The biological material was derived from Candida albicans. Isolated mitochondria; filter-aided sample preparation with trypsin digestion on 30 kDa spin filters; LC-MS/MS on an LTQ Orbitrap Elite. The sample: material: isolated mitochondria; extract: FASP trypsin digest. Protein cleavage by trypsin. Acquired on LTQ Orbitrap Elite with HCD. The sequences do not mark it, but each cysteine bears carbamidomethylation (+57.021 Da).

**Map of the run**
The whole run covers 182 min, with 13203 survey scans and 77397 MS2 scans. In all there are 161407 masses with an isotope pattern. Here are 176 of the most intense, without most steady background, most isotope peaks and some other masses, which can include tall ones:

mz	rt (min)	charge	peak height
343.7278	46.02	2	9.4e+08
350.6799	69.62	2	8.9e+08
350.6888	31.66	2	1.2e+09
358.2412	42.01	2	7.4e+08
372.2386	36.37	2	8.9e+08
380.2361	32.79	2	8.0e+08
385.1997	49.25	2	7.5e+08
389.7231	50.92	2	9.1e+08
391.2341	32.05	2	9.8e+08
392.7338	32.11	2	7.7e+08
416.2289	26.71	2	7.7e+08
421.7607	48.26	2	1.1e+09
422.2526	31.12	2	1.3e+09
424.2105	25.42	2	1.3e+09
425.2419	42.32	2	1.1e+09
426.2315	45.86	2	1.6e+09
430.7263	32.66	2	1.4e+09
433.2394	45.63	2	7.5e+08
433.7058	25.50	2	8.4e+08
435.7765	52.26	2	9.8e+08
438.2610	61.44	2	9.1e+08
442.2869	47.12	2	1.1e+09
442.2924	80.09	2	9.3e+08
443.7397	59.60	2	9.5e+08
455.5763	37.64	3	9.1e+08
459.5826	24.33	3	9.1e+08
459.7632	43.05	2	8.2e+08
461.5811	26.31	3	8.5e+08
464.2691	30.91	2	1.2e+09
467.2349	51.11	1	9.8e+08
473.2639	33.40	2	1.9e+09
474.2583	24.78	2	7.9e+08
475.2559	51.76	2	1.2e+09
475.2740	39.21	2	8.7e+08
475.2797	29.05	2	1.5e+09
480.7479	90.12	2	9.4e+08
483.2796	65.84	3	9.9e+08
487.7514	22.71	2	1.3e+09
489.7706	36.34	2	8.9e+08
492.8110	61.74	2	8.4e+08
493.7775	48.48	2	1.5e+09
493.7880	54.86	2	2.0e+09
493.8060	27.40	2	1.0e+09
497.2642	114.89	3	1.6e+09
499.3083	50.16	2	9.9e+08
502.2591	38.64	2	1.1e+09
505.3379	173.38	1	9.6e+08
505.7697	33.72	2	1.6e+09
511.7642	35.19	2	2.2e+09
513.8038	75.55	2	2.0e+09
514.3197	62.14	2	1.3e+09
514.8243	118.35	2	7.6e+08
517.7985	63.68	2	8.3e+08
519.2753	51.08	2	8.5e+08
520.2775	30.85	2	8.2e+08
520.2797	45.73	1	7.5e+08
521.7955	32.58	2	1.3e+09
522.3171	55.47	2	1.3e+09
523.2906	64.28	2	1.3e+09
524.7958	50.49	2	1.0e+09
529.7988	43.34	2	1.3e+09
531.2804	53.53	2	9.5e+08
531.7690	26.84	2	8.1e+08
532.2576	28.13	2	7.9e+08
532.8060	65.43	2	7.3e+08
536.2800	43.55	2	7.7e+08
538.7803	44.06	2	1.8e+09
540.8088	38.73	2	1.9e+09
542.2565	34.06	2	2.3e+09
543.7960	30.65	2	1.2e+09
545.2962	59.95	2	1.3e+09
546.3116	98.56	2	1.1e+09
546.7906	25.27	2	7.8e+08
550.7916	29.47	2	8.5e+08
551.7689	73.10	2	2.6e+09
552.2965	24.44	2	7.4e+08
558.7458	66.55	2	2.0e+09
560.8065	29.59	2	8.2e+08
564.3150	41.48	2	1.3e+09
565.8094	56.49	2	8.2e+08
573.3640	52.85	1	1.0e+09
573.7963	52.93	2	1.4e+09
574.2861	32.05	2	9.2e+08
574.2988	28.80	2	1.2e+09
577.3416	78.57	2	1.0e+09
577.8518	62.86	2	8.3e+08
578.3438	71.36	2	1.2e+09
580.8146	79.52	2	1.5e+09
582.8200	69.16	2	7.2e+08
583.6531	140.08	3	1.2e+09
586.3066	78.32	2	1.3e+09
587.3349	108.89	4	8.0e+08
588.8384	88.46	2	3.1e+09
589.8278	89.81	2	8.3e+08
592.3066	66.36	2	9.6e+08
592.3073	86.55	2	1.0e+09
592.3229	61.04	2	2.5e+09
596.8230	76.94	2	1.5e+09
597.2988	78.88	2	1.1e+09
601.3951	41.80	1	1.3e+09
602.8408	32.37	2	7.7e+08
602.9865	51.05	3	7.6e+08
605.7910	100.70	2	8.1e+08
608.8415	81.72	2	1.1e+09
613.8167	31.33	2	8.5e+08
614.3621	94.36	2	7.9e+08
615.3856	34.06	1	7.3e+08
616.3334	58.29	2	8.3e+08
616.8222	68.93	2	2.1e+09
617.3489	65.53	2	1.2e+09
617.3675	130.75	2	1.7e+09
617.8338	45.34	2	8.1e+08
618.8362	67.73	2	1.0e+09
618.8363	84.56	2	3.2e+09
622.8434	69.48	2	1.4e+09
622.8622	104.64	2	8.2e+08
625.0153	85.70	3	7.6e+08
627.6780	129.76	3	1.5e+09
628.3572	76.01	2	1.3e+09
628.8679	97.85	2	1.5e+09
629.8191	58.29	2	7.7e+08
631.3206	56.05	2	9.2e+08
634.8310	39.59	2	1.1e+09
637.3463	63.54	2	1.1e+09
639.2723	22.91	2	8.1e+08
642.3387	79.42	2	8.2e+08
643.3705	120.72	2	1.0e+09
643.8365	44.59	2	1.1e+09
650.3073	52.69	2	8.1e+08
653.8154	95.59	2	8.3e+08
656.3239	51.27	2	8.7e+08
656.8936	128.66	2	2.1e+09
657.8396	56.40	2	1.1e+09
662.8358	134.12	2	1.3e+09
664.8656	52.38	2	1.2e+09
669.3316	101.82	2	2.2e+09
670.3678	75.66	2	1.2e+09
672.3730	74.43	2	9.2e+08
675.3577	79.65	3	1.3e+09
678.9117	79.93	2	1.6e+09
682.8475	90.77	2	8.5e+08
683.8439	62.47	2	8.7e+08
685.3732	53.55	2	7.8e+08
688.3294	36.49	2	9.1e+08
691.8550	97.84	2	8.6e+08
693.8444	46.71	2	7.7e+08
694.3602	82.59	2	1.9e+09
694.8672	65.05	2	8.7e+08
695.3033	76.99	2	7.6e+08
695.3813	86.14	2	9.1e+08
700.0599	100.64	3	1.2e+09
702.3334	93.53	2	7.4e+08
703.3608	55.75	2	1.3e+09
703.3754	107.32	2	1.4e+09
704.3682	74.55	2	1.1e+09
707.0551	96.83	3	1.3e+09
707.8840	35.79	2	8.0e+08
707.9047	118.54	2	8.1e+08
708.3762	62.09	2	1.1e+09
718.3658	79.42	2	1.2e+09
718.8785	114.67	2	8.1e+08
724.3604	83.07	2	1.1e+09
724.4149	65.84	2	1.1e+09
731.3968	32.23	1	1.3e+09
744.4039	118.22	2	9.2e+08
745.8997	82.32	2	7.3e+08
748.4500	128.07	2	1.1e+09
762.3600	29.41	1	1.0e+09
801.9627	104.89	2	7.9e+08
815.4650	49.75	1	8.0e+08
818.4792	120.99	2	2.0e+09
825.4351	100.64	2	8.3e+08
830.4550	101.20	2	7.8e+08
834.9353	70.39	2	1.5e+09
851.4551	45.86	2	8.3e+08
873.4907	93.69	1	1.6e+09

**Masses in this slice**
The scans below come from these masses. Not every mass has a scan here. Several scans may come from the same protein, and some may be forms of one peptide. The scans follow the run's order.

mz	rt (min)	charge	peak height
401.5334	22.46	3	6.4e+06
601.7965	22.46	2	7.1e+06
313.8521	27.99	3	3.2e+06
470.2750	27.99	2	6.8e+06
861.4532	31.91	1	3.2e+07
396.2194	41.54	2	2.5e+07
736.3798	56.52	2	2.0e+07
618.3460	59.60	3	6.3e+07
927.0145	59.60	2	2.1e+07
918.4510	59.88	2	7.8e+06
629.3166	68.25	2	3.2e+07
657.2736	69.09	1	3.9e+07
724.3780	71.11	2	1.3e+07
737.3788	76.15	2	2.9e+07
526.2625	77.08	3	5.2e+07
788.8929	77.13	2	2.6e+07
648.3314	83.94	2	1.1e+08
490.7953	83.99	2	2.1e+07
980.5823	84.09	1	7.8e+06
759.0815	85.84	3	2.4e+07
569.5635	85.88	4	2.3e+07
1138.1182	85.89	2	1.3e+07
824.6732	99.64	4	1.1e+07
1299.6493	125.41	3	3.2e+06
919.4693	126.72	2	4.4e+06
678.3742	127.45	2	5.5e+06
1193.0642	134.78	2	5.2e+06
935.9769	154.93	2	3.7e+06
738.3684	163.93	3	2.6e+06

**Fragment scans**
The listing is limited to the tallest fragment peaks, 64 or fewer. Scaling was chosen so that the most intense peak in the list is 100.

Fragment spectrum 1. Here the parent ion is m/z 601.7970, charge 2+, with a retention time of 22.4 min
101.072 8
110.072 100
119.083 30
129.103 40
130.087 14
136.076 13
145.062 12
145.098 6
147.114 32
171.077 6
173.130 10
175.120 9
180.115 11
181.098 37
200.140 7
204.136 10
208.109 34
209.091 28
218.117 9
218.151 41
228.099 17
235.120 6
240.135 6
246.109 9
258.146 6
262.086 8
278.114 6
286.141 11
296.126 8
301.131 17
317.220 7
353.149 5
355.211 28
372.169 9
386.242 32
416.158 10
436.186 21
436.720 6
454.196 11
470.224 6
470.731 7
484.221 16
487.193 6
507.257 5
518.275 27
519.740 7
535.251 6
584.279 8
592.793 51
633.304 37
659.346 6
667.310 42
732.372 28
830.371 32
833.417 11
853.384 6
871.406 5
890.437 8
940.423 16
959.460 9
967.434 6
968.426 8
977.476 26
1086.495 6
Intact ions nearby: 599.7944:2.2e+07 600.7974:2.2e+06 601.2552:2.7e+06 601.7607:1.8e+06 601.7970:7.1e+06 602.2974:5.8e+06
Assigned peaks: y1 +K = 147.114 | y2 +A = 218.151 | y3 +H = 355.211 | y4 +Y = 518.275 | y5 +D = 633.304 | y6 +V = 732.372 | y7 +T = 833.417 | y8 +G = 890.437 | y9 +S = 977.476 | y1-H2O = 129.103 | y1-NH3 = 130.087 | y2-H2O = 200.140 | y8-H2O^2+ = 436.720 | y9-H2O = 959.460 | b2-H2O = 208.109 | b2-NH3 = 209.091 | b3-NH3 = 296.126 | b4-NH3 = 353.149 | b5-NH3 = 454.196 | b7-H2O = 667.310 | b8-H2O = 830.371 | b9-H2O = 967.434 | b9-H2O^2+ = 484.221 | b10-H2O^2+ = 519.740 | a1 = 101.072 | precursor-H2O^2+ = 592.793 | int. SG = 145.062 | int. SGT-H2O = 228.099 | int. GTV-H2O = 240.135 | int. SGT = 246.109 | int. GTV = 258.146 | int. YH = 301.131 | int. YHA = 372.169 | int. DYH = 416.158 | int. DYHA = 487.193 | imm(H) = 110.072 | imm(Y) = 136.076
Shortlist: {"QPSGTVDYHAK": "99%"}
From: Squalene epoxidase ERG1 (ERG1, Q92206)

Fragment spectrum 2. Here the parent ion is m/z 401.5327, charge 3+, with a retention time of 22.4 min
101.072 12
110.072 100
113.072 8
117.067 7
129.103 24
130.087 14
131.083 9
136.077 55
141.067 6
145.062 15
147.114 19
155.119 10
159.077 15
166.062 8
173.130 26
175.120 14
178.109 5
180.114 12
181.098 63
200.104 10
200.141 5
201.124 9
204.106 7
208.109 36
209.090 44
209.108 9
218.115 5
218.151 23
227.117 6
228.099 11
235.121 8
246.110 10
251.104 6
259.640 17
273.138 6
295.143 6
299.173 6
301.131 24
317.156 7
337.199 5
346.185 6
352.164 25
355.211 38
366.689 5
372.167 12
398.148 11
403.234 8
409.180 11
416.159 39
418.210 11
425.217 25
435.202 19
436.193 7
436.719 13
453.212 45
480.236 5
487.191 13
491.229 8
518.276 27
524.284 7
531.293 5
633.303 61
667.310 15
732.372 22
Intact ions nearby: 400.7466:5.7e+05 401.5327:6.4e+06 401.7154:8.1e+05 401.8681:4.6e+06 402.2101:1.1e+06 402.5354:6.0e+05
Same neutral mass as scan 1, in a different charge state and at about the same time. Shared peaks include that scan's y1, y2, y3, y4, y5 and y6.
Assigned peaks: y1 +K = 147.114 | y2 +A = 218.151 | y3 +H = 355.211 | y3^2+ = 178.109 | y4 +Y = 518.276 | y4^2+ = 259.640 | y5 +D = 633.303 | y5^2+ = 317.156 | y6 +V = 732.372 | y6^2+ = 366.689 | y1-H2O = 129.103 | y1-NH3 = 130.087 | y2-H2O = 200.141 | y2-NH3 = 201.124 | y3-H2O = 337.199 | y8-H2O^2+ = 436.719 | y9-H2O^2+ = 480.236 | b2-H2O = 208.109 | b2-NH3 = 209.090 | b3-H2O = 295.143 | b4-H2O = 352.164 | b5-H2O = 453.212 | b7-H2O = 667.310 | a1 = 101.072 | int. SG-CO = 117.067 | int. GT-CO = 131.083 | int. GT-H2O = 141.067 | int. SG = 145.062 | int. GT = 159.077 | int. SGT-H2O = 228.099 | int. SGT = 246.110 | int. YH-CO = 273.138 | int. YH = 301.131 | int. YHA = 372.167 | int. DYH = 416.159 | imm(H) = 110.072 | imm(Y) = 136.077
Shortlist: {"QPSGTVDYHAK": "99%"}
From: Squalene epoxidase ERG1 (ERG1, Q92206)

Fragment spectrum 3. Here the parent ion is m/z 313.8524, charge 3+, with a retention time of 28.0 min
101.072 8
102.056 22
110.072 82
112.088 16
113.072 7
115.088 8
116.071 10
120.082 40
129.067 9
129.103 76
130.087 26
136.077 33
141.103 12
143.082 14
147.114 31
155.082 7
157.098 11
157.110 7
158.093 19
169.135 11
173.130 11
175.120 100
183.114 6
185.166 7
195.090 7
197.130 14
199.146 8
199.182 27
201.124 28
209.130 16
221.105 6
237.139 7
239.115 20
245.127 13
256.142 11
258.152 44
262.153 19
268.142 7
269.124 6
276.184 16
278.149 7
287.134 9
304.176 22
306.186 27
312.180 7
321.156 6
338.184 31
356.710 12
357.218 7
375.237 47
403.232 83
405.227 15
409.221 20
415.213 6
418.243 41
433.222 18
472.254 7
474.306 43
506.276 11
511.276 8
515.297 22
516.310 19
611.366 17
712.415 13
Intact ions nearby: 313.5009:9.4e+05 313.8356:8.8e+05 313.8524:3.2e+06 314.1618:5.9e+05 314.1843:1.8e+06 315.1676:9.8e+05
Assigned peaks: y1 +R = 175.120 | y2 +S = 262.153 | y3 +L = 375.237 | y4 +V = 474.306 | y5 +H = 611.366 | y5^2+ = 306.186 | y6 +T = 712.415 | y6^2+ = 356.710 | b2 +AG = 129.067 | y1-H2O = 157.110 | y1-NH3 = 158.093 | y2-NH3 = 245.127 | a2 = 101.072 | int. VTH = 338.184 | imm(H) = 110.072 | imm(R-NH3) = 112.088
Shortlist: {"AGVTHVLSR": "99%"}
From: DNA-directed RNA polymerase subunit beta (CAALFM_CR05550CA, Q59M52)

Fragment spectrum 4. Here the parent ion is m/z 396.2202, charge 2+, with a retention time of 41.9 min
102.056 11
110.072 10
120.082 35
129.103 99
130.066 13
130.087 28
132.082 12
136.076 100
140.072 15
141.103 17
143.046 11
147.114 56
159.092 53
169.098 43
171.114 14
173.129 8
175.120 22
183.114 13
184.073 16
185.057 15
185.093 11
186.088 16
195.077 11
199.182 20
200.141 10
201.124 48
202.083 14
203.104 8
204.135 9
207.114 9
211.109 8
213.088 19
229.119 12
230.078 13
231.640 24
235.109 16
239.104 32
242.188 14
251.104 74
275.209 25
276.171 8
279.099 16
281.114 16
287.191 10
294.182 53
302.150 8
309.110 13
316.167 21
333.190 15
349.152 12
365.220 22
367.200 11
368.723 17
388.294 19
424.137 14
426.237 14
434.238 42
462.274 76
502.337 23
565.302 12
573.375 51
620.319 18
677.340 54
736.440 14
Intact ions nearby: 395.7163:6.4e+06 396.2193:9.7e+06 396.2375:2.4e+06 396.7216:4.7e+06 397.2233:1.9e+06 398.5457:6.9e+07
Assigned peaks: y1 +K = 147.114 | y2 +F = 294.182 | y3 +A = 365.220 | y4 +P = 462.274 | y4^2+ = 231.640 | y1-H2O = 129.103 | y1-NH3 = 130.087 | y2-H2O = 276.171 | b2-H2O = 213.088 | a1 = 102.056 | a2 = 203.104 | int. PAF = 316.167 | imm(F) = 120.082
Shortlist: {"ETVPAFK": "80%"}
From: Squalene epoxidase ERG1 (ERG1, Q92206), if the peptide is right
Likely also present: LGWTGTR (2+), giving b2 = 171.114 | y1 = 175.120 | y3 = 333.190 | y4 = 434.238 | y5 = 620.319 | y6 = 677.340

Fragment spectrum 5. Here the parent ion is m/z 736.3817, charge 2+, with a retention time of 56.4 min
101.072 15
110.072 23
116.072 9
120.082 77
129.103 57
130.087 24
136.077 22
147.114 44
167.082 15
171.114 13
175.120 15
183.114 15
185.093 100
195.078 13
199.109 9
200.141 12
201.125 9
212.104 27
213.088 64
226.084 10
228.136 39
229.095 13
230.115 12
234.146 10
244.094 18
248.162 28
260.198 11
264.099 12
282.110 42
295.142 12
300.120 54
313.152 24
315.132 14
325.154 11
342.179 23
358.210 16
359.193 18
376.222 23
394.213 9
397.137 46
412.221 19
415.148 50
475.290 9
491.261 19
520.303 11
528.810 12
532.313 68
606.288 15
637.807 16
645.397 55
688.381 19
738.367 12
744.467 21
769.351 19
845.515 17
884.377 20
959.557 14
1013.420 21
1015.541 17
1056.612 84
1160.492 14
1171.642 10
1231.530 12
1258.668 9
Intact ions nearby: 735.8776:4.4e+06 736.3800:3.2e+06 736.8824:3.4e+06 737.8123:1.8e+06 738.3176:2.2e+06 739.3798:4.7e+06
Assigned peaks: y1 +K = 147.114 | y2 +T = 248.162 | y3 +Q = 376.222 | y4 +V = 475.290 | y5 +G = 532.313 | y6 +I = 645.397 | y7 +V = 744.467 | y8 +T = 845.515 | y9 +N = 959.557 | y10 +P = 1056.612 | y10^2+ = 528.810 | y11 +D = 1171.642 | y12 +S = 1258.668 | b2 +DP = 213.088 | b3 +S = 300.120 | b4 +D = 415.148 | y1-H2O = 129.103 | y1-NH3 = 130.087 | y3-H2O = 358.210 | y3-NH3 = 359.193 | b2-H2O = 195.078 | b3-H2O = 282.110 | b4-H2O = 397.137 | a2 = 185.093 | int. IG = 171.114 | int. TV-H2O = 183.114 | int. VQ-CO = 200.141 | int. TV = 201.125 | int. PN = 212.104 | int. VQ = 228.136 | int. QT = 230.115 | int. PNT-H2O = 295.142 | int. PNT = 313.152 | int. PNTV = 412.221 | imm(Q) = 101.072
Shortlist: {"DPSDPNTVIGVQTK isolated at M+1": "99%"}
From: Squalene epoxidase ERG1 (ERG1, Q92206)

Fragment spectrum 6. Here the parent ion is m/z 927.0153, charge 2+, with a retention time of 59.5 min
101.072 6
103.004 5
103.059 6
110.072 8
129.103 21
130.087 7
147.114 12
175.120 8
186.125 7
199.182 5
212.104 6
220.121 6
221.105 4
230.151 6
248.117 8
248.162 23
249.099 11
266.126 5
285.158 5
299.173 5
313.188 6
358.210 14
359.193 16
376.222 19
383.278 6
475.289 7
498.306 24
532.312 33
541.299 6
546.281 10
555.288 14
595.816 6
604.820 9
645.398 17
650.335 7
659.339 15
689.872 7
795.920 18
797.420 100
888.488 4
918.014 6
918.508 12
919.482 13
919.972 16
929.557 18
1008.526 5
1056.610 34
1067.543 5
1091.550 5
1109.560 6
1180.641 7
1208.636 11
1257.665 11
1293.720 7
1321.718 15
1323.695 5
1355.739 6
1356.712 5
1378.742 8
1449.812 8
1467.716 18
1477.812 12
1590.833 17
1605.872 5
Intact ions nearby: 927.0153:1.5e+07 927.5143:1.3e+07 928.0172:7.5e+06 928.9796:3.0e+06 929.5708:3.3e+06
Assigned peaks: y1 +K = 147.114 | y2 +T = 248.162 | y3 +Q = 376.222 | y4 +V = 475.289 | y5 +G = 532.312 | y6 +I = 645.398 | y10 = 1056.610 | b3 +ILR = 383.278 | b4 +D = 498.306 | b7 +PSD = 797.420 | b9 +PN = 1008.526 | b10 +T = 1109.560 | b10^2+ = 555.288 | b11 +V = 1208.636 | b11^2+ = 604.820 | b12 +I = 1321.718 | b13 +G = 1378.742 | b13^2+ = 689.872 | b14 +V = 1477.812 | b15 +Q = 1605.872 | y1-H2O = 129.103 | y1-NH3 = 130.087 | y2-H2O = 230.151 | y3-H2O = 358.210 | y3-NH3 = 359.193 | b10-H2O = 1091.550 | b10-H2O^2+ = 546.281 | b11-H2O^2+ = 595.816 | a2 = 199.182 | a11 = 1180.641 | a12 = 1293.720 | a14 = 1449.812 | precursor-H2O^2+ = 918.014 | precursor-NH3^2+ = 918.508 | int. PN = 212.104 | int. GVQ = 285.158 | imm(Q) = 101.072
Shortlist: {"ILRDPSDPNTVIGVQTK": "99%"}
From: Squalene epoxidase ERG1 (ERG1, Q92206)

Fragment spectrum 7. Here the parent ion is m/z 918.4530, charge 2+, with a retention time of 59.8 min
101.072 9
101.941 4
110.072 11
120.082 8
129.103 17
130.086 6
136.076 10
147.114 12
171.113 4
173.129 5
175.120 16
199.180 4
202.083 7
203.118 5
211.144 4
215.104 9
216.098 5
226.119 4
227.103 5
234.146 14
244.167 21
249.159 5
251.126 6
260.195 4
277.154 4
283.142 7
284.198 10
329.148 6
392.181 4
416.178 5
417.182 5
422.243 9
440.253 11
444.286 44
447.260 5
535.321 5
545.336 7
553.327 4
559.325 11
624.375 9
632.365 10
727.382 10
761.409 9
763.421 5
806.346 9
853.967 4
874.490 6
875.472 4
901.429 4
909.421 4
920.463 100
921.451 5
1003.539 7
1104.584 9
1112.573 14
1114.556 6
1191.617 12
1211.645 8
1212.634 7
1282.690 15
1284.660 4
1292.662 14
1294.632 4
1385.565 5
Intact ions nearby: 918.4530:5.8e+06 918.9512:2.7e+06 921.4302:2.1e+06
Assigned peaks: y1 +K = 147.114 | y2 +S = 234.146 | y4 +PL = 444.286 | y5 +T = 545.336 | y6 +S = 632.365 | y7 +E = 761.409 | y8 +L = 874.490 | y9 +E = 1003.539 | y10 +T = 1104.584 | y11 +S = 1191.617 | y12 +T = 1292.662 | b2 +VD = 215.104 | b3 +N = 329.148 | b4 +S = 416.178 | y1-H2O = 129.103 | y1-NH3 = 130.086 | imm(Q) = 101.072
Shortlist: {"VDNSQTSTELESTPLSK": "99%"}
From: PAQR-type receptor (CAALFM_C105010CA, A0A1D8PDF5)

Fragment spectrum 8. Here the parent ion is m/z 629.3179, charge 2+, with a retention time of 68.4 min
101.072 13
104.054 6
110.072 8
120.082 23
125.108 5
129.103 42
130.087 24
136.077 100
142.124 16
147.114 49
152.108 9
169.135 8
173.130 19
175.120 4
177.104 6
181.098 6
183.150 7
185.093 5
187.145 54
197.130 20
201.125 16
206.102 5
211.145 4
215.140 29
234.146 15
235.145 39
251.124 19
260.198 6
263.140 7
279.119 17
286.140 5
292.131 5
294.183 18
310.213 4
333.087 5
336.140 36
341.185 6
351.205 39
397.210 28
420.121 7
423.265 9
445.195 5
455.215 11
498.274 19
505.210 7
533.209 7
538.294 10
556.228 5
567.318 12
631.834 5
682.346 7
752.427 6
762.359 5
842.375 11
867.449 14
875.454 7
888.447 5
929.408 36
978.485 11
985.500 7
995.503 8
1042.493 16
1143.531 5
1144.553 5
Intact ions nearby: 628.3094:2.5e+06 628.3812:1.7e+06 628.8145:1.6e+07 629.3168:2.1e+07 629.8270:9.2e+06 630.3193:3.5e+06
Assigned peaks: y1 +K = 147.114 | y2 +S = 234.146 | y3 +Y = 397.210 | y5 +GI = 567.318 | y6 +D = 682.346 | y7 +C = 842.375 | y8 +S = 929.408 | y9 +I = 1042.493 | b2 +LT = 215.140 | y1-H2O = 129.103 | y1-NH3 = 130.087 | b2-H2O = 197.130 | b3-H2O = 310.213 | a2 = 187.145 | int. IS-CO = 173.130 | int. IS = 201.125 | int. DGI = 286.140 | int. CDG = 333.087 | int. SCDG = 420.121 | imm(Y) = 136.077
Shortlist: {"LTISCDGIYSK isolated at M+1": "99%"}
From: Squalene epoxidase ERG1 (ERG1, Q92206)

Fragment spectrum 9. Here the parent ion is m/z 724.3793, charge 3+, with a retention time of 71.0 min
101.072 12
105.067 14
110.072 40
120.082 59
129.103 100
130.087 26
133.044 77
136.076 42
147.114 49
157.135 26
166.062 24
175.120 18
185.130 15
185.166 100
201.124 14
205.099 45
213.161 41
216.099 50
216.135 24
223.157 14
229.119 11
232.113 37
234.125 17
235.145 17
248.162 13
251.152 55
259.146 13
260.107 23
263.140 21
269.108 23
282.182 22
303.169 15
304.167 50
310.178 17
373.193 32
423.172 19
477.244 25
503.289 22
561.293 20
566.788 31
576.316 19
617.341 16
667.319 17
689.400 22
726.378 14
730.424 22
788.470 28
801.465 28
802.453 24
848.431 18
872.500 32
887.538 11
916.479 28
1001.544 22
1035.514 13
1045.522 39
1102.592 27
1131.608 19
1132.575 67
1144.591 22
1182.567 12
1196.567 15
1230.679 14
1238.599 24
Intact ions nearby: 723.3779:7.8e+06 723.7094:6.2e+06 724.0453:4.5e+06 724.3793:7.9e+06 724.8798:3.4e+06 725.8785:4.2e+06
Assigned peaks: y1 +K = 147.114 | y2 +Y = 310.178 | y10 = 1035.514 | y11 +P = 1132.575 | y11^2+ = 566.788 | b2 +VL = 213.161 | b3 +C = 373.193 | y1-H2O = 129.103 | y1-NH3 = 130.087 | a2 = 185.166 | int. SSK = 303.169 | int. CVY = 423.172 | imm(C(cam)) = 133.044 | imm(Y) = 136.076
Shortlist: {"VLCVYVSSKPPSAANDAVYK isolated at M+3": "90%"}
From: Squalene epoxidase ERG1 (ERG1, Q92206)

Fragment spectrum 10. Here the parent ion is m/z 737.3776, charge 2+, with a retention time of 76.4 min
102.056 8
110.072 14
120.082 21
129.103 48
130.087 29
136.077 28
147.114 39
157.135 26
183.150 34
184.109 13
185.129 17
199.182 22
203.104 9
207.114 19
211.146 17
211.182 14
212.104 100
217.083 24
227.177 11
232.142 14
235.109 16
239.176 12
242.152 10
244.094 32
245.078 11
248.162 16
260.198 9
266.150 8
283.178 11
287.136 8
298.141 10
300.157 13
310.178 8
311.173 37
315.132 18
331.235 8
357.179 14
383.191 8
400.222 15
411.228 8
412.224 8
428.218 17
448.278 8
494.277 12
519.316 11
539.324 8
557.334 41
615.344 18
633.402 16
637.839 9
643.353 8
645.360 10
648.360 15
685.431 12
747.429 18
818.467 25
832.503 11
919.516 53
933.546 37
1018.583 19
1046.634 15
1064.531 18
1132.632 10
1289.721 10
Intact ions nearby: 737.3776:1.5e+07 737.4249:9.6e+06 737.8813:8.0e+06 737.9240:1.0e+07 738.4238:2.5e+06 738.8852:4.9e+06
Assigned peaks: y1 +K = 147.114 | y2 +T = 248.162 | y4 +TV = 448.278 | y5 +A = 519.316 | y6 +E = 648.360 | y7 +V = 747.429 | y8 +A = 818.467 | y9 +T = 919.516 | y10 +V = 1018.583 | y11 +N = 1132.632 | y12^2+ +P = 615.344 | b2 +DE = 245.078 | y1-H2O = 129.103 | y1-NH3 = 130.087 | a2 = 217.083 | int. PNV = 311.173 | int. PNVT = 412.224 | imm(E) = 102.056
Shortlist: {"DEPNVTAVEATVTK": "99%"}
From: Squalene epoxidase ERG1 (ERG1, Q92206)
Likely also present: LADGAITFKPEALK (2+), giving b2 = 185.129 | y2 = 260.198 | b3 = 300.157 | y3 = 331.235 | b4 = 357.179 | b5 = 428.218 | y5 = 557.334 | y6 = 685.431 | y7 = 832.503 | y8 = 933.546 | y9 = 1046.634 | y12 = 1289.721

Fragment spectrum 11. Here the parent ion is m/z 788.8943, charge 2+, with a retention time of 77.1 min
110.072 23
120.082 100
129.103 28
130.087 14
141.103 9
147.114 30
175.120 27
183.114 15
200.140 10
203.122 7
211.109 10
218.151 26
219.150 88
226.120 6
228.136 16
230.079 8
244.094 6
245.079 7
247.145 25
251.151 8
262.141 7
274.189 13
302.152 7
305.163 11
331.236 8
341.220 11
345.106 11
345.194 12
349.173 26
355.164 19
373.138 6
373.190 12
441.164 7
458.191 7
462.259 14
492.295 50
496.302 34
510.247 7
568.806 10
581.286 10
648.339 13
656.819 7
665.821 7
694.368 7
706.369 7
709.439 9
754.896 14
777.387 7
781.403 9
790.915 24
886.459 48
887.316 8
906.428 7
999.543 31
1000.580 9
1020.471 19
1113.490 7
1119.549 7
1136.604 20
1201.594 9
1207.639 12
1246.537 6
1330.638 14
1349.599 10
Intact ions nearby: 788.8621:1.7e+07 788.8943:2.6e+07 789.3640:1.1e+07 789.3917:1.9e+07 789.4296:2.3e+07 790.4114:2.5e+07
Assigned peaks: y1 +K = 147.114 | y2 +A = 218.151 | y3 +I = 331.236 | y6 +HQL = 709.439 | y10 = 1201.594 | y11 +E = 1330.638 | y11^2+ = 665.821 | b2 +FV = 247.145 | b10 = 1246.537 | y1-H2O = 129.103 | y1-NH3 = 130.087 | y2-H2O = 200.140 | y11-H2O^2+ = 656.819 | a2 = 219.150 | int. HQLI = 492.295 | imm(H) = 110.072 | imm(F) = 120.082
Shortlist: {"FVEDFDDHQLIAK": "90%"}
From: Squalene epoxidase ERG1 (ERG1, Q92206)
Likely also present: LNDDVNEEWISDK (2+), giving b2 = 228.136 | y2 = 262.141 | y3 = 349.173 | b4 = 458.191 | y4 = 462.259 | y5 = 648.339 | y6 = 777.387 | y7 = 906.428 | y8 = 1020.471 | y11 = 1349.599

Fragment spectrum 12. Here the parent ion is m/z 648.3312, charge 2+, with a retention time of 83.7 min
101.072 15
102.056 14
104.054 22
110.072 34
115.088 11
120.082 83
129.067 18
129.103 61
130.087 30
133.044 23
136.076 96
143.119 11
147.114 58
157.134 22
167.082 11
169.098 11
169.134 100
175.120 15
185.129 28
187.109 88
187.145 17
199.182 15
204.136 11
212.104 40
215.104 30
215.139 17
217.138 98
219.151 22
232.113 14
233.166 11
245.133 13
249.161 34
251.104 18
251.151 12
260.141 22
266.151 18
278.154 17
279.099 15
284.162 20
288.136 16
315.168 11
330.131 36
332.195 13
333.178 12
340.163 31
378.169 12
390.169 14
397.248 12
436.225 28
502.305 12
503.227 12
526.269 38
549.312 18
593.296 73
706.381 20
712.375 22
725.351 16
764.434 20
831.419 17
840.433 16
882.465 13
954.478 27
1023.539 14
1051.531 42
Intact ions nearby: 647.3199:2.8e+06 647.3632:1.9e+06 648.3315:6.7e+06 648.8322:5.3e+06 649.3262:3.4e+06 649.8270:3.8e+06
Assigned peaks: y1 +K = 147.114 | y2 +M = 278.154 | y4 +SA = 436.225 | y5 +L = 549.312 | y6 +Y = 712.375 | y7 +Q = 840.433 | y8 +N = 954.478 | y9 +P = 1051.531 | y9^2+ = 526.269 | b2 +IM = 245.133 | y1-H2O = 129.103 | y1-NH3 = 130.087 | y5-H2O^2+ = 266.151 | a2 = 217.138 | int. PNQ = 340.163 | int. PNQY = 503.227 | imm(Q) = 101.072 | imm(M) = 104.054 | imm(Y) = 136.076
Shortlist: {"IMPNQYLSAMK": "99%"}
From: Squalene epoxidase ERG1 (ERG1, Q92206)

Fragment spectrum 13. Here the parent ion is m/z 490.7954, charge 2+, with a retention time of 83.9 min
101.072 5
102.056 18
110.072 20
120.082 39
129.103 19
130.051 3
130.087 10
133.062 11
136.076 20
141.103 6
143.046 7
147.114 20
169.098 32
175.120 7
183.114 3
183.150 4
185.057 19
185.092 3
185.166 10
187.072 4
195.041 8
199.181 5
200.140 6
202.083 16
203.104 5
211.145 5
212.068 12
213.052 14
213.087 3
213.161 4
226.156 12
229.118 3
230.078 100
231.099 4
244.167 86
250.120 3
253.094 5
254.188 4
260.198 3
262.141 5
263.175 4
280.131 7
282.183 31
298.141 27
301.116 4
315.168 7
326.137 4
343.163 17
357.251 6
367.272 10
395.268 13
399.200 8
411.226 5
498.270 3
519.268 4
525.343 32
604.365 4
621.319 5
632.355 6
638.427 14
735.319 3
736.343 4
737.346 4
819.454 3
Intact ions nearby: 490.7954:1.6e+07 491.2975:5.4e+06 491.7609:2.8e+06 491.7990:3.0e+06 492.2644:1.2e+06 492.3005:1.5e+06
Assigned peaks: y1 +K = 147.114 | y2 +P = 244.167 | y3 +I = 357.251 | y5 +PA = 525.343 | y5^2+ = 263.175 | y6 +L = 638.427 | b2 +DN = 230.078 | b3 +I = 343.163 | y1-H2O = 129.103 | y1-NH3 = 130.087 | y2-H2O = 226.156 | b2-H2O = 212.068 | b2-NH3 = 213.052 | b3-NH3 = 326.137 | a2 = 202.083 | a3 = 315.168 | int. PA-CO = 141.103 | int. PA = 169.098 | int. LP-CO = 183.150 | int. LP = 211.145 | int. LPA = 282.183 | int. ILPA = 395.268
Shortlist: {"DNILPAIPK": "99%"}
From: Squalene epoxidase ERG1 (ERG1, Q92206)

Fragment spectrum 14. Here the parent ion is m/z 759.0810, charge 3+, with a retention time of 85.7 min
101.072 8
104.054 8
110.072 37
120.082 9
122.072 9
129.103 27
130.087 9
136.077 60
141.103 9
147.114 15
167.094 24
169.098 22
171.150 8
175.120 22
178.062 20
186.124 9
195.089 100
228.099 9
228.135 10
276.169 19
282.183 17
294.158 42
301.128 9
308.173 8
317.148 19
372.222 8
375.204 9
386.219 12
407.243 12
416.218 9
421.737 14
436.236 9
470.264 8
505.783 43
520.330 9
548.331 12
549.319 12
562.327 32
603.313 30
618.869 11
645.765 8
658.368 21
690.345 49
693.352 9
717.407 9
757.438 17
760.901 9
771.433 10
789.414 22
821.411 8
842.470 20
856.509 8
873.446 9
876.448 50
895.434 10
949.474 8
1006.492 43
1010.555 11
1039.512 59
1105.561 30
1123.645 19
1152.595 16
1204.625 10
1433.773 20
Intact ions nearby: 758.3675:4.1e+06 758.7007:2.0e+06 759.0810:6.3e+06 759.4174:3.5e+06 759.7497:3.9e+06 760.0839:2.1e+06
Assigned peaks: y1 +R = 175.120 | y2 +T = 276.169 | y5 +PTE = 603.313 | y6 +S = 690.345 | y7 +V = 789.414 | y8 +S = 876.448 | y9 +Y = 1039.512 | y10 +I = 1152.595 | y13 +PAL = 1433.773 | b2 +GH = 195.089 | b3 +V = 294.158 | b4 +L = 407.243 | b5 +L = 520.330 | b8 +GGH = 771.433 | b8^2+ = 386.219 | b9 +A = 842.470 | b9^2+ = 421.737 | b10^2+ +P = 470.264 | b11 +A = 1010.555 | b11^2+ = 505.783 | b12 +L = 1123.645 | b12^2+ = 562.327 | b13^2+ +I = 618.869 | a2 = 167.094 | int. AP-CO = 141.103 | int. AP = 169.098 | int. LGG = 228.135 | int. PAL = 282.183 | imm(H) = 110.072 | imm(Y) = 136.077
Shortlist: {"GHVLLGGHAPALIYSVSPTETR": "99%"}
From: Squalene epoxidase ERG1 (ERG1, Q92206)

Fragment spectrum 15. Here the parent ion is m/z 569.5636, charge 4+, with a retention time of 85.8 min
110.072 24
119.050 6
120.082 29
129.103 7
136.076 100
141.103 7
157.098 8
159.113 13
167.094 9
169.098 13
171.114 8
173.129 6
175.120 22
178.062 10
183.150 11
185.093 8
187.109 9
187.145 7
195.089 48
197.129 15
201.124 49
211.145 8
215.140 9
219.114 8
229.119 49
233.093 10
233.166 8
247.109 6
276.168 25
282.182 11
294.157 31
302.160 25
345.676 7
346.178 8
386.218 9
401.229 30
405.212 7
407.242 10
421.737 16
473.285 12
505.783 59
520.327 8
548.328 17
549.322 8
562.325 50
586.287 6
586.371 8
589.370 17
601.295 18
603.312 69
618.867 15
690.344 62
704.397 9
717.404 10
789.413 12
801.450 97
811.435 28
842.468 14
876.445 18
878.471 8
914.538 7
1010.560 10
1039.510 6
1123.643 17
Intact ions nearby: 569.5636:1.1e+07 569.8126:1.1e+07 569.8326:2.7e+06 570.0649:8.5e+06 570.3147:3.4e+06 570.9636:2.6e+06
Same neutral mass as scan 14, at another charge and at about the same time. Recurring here: that scan's b13^2+, y1, y2, y5, y6, y7, y8 and y9.
Assigned peaks: y1 +R = 175.120 | y2 +T = 276.168 | y3 +E = 405.212 | y5 +PT = 603.312 | y5^2+ = 302.160 | y6 +S = 690.344 | y6^2+ = 345.676 | y7 +V = 789.413 | y8 +S = 876.445 | y9 +Y = 1039.510 | b2 +GH = 195.089 | b3 +V = 294.157 | b4 +L = 407.242 | b5 +L = 520.327 | b8^2+ +GGH = 386.218 | b9 +A = 842.468 | b9^2+ = 421.737 | b11 +PA = 1010.560 | b11^2+ = 505.783 | b12 +L = 1123.643 | b12^2+ = 562.325 | b13^2+ +I = 618.867 | y5-NH3 = 586.287 | a2 = 167.094 | int. AP-CO = 141.103 | int. SP-CO = 157.098 | int. SV-CO = 159.113 | int. AP = 169.098 | int. LG = 171.114 | int. SP = 185.093 | int. SV = 187.109 | int. PAL = 282.182 | imm(H) = 110.072 | imm(Y) = 136.076
Shortlist: {"GHVLLGGHAPALIYSVSPTETR": "99%"}
From: Squalene epoxidase ERG1 (ERG1, Q92206)

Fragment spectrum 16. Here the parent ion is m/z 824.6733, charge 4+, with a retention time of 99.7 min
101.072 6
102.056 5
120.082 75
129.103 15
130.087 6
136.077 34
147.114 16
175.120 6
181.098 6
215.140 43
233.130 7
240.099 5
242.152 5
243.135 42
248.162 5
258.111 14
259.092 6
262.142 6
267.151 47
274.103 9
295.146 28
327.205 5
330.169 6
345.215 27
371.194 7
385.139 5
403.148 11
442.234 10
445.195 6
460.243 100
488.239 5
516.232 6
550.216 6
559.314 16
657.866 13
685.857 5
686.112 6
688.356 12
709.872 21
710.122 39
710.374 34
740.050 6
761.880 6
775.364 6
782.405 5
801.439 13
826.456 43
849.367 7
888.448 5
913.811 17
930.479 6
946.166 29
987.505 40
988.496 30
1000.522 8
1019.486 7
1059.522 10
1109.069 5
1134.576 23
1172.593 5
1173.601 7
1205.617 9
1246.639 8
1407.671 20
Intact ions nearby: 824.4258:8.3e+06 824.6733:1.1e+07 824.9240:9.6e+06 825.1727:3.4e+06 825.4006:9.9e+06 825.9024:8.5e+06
Assigned peaks: none made
Shortlist: unknown
Some peaks fit a peptide that may have been co-isolated: IESDAFGEIEVPTDK (2+), giving y1 = 147.114 | b2 = 243.135 | y2 = 262.142 | b4 = 445.195 | y4 = 460.243 | b5 = 516.232 | y6 = 688.356 | y7 = 801.439 | b8 = 849.367 | y8 = 930.479 | y9 = 987.505 | y13 = 1407.671

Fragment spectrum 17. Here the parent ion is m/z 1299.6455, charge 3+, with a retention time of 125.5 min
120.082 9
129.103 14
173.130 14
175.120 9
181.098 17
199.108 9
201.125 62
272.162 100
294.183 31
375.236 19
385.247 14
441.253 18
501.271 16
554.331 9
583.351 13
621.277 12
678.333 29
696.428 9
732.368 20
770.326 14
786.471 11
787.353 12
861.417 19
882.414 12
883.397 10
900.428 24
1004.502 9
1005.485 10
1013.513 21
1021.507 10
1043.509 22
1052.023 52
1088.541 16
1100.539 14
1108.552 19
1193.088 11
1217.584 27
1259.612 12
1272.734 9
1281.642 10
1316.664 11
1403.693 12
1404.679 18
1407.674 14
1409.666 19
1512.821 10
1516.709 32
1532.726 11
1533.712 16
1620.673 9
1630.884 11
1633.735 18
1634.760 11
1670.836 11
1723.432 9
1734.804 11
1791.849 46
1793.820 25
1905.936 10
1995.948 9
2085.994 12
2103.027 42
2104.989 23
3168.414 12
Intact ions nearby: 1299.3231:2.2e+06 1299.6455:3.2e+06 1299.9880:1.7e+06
Assigned peaks: none made
Shortlist: not identified

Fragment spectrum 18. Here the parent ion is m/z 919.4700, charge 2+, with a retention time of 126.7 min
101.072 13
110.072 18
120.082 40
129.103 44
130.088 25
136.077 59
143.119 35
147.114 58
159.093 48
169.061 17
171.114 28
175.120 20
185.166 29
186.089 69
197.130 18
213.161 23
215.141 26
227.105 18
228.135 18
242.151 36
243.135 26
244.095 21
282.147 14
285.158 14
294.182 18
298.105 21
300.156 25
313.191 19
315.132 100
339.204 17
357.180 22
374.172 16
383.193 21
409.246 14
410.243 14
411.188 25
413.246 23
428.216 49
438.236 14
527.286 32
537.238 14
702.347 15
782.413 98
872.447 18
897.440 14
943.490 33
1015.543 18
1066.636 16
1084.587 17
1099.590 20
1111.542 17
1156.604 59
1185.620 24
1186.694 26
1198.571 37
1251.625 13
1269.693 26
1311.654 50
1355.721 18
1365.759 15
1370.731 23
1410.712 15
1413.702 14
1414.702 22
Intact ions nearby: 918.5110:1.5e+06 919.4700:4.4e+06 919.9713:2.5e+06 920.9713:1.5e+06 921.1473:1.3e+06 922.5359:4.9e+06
Assigned peaks: y1 +K = 147.114 | y3 +YV = 409.246 | y6 +PEF = 782.413 | y7 +D = 897.440 | y9 +DV = 1111.542 | y10 +S = 1198.571 | y11 +L = 1311.654 | y12 +V = 1410.712 | b2 +AN = 186.089 | b3 +E = 315.132 | b4 +L = 428.216 | b5 +V = 527.286 | y1-H2O = 129.103 | y1-NH3 = 130.088 | b2-NH3 = 169.061 | b3-NH3 = 298.105 | b4-NH3 = 411.188 | int. LV-CO = 185.166 | int. LV = 213.161 | int. EL-CO = 215.141 | int. PE = 227.105 | int. EL = 243.135 | int. NE = 244.095 | int. NEL = 357.180 | int. PEF = 374.172 | int. PEFY = 537.238 | imm(F) = 120.082 | imm(Y) = 136.077
Shortlist: {"ANELVLSDVDPEFYVK": "99%"}
From: DNA-directed RNA polymerase subunit beta (CAALFM_CR05550CA, Q59M52)

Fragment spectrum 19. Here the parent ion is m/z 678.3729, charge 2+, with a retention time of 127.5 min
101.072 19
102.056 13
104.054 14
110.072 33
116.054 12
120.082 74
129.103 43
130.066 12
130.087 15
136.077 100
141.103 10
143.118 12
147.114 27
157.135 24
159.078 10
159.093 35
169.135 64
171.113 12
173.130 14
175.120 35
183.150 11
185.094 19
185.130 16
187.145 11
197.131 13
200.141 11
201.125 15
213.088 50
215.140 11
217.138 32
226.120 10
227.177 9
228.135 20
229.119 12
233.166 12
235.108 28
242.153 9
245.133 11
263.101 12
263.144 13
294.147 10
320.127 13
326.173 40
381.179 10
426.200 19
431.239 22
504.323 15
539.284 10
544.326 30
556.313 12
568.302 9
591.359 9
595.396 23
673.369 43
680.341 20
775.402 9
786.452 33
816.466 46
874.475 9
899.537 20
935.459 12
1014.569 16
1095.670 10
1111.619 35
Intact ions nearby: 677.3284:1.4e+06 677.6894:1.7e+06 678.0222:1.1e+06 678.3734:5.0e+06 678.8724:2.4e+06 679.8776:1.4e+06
Assigned peaks: y1 +R = 175.120 | y4 +AAN = 431.239 | y5 +I = 544.326 | y6 +E = 673.369 | y7 +L = 786.452 | y8 +L = 899.537 | y9 +D = 1014.569 | y10 +P = 1111.619 | y10^2+ = 556.313 | b2 +LM = 245.133 | a2 = 217.138 | int. PDL = 326.173 | int. PDLLE = 568.302 | imm(E) = 102.056 | imm(M) = 104.054
Shortlist: {"LMPDLLEIAANR": "99%"}
From: Karyopherin (MSN5, A0A1D8PLT4)

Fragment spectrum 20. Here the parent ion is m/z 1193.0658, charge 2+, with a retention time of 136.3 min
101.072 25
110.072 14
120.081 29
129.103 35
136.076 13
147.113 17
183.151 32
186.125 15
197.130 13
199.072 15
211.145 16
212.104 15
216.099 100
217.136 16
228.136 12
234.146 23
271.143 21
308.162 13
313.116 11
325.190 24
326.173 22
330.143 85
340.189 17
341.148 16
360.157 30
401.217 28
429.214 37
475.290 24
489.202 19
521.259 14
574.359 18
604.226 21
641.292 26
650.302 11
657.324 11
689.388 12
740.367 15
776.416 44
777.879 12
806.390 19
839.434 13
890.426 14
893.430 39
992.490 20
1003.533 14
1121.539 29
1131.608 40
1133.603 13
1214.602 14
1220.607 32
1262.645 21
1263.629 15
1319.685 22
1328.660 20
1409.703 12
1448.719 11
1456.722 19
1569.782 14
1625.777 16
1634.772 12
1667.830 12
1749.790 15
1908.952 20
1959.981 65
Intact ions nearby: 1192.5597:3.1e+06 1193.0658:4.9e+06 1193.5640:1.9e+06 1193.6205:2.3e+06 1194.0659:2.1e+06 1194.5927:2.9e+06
Assigned peaks: none made
Shortlist: unknown

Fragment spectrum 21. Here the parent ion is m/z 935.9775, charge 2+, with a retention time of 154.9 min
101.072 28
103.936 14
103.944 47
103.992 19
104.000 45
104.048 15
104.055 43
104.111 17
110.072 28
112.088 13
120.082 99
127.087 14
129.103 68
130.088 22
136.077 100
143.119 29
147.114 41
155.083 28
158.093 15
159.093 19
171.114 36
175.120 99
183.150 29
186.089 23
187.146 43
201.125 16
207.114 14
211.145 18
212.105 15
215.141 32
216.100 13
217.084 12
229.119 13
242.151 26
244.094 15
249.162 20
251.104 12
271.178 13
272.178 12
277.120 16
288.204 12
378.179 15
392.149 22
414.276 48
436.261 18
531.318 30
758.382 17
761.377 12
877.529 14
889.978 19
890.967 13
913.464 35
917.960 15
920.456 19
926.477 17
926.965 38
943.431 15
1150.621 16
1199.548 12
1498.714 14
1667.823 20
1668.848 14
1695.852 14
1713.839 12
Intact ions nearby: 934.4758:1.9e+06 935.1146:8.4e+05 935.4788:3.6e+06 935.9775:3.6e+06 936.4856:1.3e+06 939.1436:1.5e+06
Assigned peaks: y1 +K = 147.114 | y5 = 531.318 | y7 +DD = 761.377 | y10 +YLL = 1150.621 | b2 +TL = 215.141 | y1-H2O = 129.103 | y1-NH3 = 130.088 | a2 = 187.146 | precursor-NH3^2+ = 926.477 | int. FED = 392.149 | imm(F) = 120.082 | imm(Y) = 136.077
Shortlist: {"TLFEDIYLLDDPISSK isolated at M+2": "30%", "GELPSGTDNEKRVNTPR isolated at M+1": "15%"}
More than one sequence is compatible with the scan.
From: Karyopherin (MSN5, A0A1D8PLT4), if the peptide is right

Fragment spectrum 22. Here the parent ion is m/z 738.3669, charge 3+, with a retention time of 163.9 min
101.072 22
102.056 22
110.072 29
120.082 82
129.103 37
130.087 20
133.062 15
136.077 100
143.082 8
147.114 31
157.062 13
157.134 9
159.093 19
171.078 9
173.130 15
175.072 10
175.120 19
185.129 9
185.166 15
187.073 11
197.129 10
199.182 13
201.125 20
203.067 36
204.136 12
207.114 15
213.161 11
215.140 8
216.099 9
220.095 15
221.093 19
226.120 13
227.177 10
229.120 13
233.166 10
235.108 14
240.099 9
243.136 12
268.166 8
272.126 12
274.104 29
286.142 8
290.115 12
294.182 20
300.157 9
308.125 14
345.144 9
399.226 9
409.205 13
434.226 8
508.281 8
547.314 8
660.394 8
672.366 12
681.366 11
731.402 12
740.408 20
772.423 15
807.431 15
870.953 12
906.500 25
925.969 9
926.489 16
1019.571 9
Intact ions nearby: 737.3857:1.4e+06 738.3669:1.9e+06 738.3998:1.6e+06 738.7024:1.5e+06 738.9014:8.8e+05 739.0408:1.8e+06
Assigned peaks: none made
Shortlist: unidentified

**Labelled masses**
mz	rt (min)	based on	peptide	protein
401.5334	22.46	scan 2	QPSGTVDYHAK	ERG1
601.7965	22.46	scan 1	QPSGTVDYHAK	ERG1
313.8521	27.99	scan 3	AGVTHVLSR	DNA-directed RNA polymerase subunit beta (Q59M52)
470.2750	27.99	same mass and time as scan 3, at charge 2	AGVTHVLSR	DNA-directed RNA polymerase subunit beta (Q59M52)
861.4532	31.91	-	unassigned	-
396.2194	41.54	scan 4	ETVPAFK (uncertain)	ERG1, if the peptide is right
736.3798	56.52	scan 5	DPSDPNTVIGVQTK isolated at M+1	ERG1
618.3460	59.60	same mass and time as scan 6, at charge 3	ILRDPSDPNTVIGVQTK	ERG1
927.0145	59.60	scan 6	ILRDPSDPNTVIGVQTK	ERG1
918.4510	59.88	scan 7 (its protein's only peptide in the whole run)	VDNSQTSTELESTPLSK	PAQR-type receptor (A0A1D8PDF5) (rests on one peptide)
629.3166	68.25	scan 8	LTISCDGIYSK isolated at M+1	ERG1
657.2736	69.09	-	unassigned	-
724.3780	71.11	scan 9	VLCVYVSSKPPSAANDAVYK isolated at M+3	ERG1
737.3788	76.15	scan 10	DEPNVTAVEATVTK	ERG1
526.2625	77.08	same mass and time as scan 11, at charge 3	FVEDFDDHQLIAK	ERG1
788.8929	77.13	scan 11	FVEDFDDHQLIAK	ERG1
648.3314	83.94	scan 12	IMPNQYLSAMK	ERG1
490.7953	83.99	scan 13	DNILPAIPK	ERG1
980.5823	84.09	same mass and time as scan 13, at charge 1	DNILPAIPK	ERG1
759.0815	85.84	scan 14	GHVLLGGHAPALIYSVSPTETR	ERG1
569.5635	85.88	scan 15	GHVLLGGHAPALIYSVSPTETR	ERG1
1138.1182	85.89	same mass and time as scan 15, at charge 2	GHVLLGGHAPALIYSVSPTETR	ERG1
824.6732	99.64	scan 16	unassigned	-
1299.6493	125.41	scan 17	unassigned	-
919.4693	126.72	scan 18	ANELVLSDVDPEFYVK	DNA-directed RNA polymerase subunit beta (Q59M52)
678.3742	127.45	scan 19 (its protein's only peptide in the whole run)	LMPDLLEIAANR	MSN5 (rests on one peptide)
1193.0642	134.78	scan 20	unassigned	-
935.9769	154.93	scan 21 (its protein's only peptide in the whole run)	TLFEDIYLLDDPISSK isolated at M+2 (only a guess)	MSN5, if the peptide is right (rests on one peptide)
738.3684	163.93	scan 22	unassigned	-

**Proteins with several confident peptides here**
- Scans 1, 2, 5, 6, 8, 9, 10, 11, 12, 13, 14 and 15: 10 peptides of Squalene epoxidase ERG1 (ERG1, Q92206). These scans cover residues 153-205, 238-279, 283-291, 308-318 and 363-375 of its 496 residues. Scan 4 may belong here too.
- Scans 3 and 18: 2 peptides of DNA-directed RNA polymerase subunit beta (CAALFM_CR05550CA, Q59M52). These scans cover residues 76-91 and 454-462 of its 1157 residues.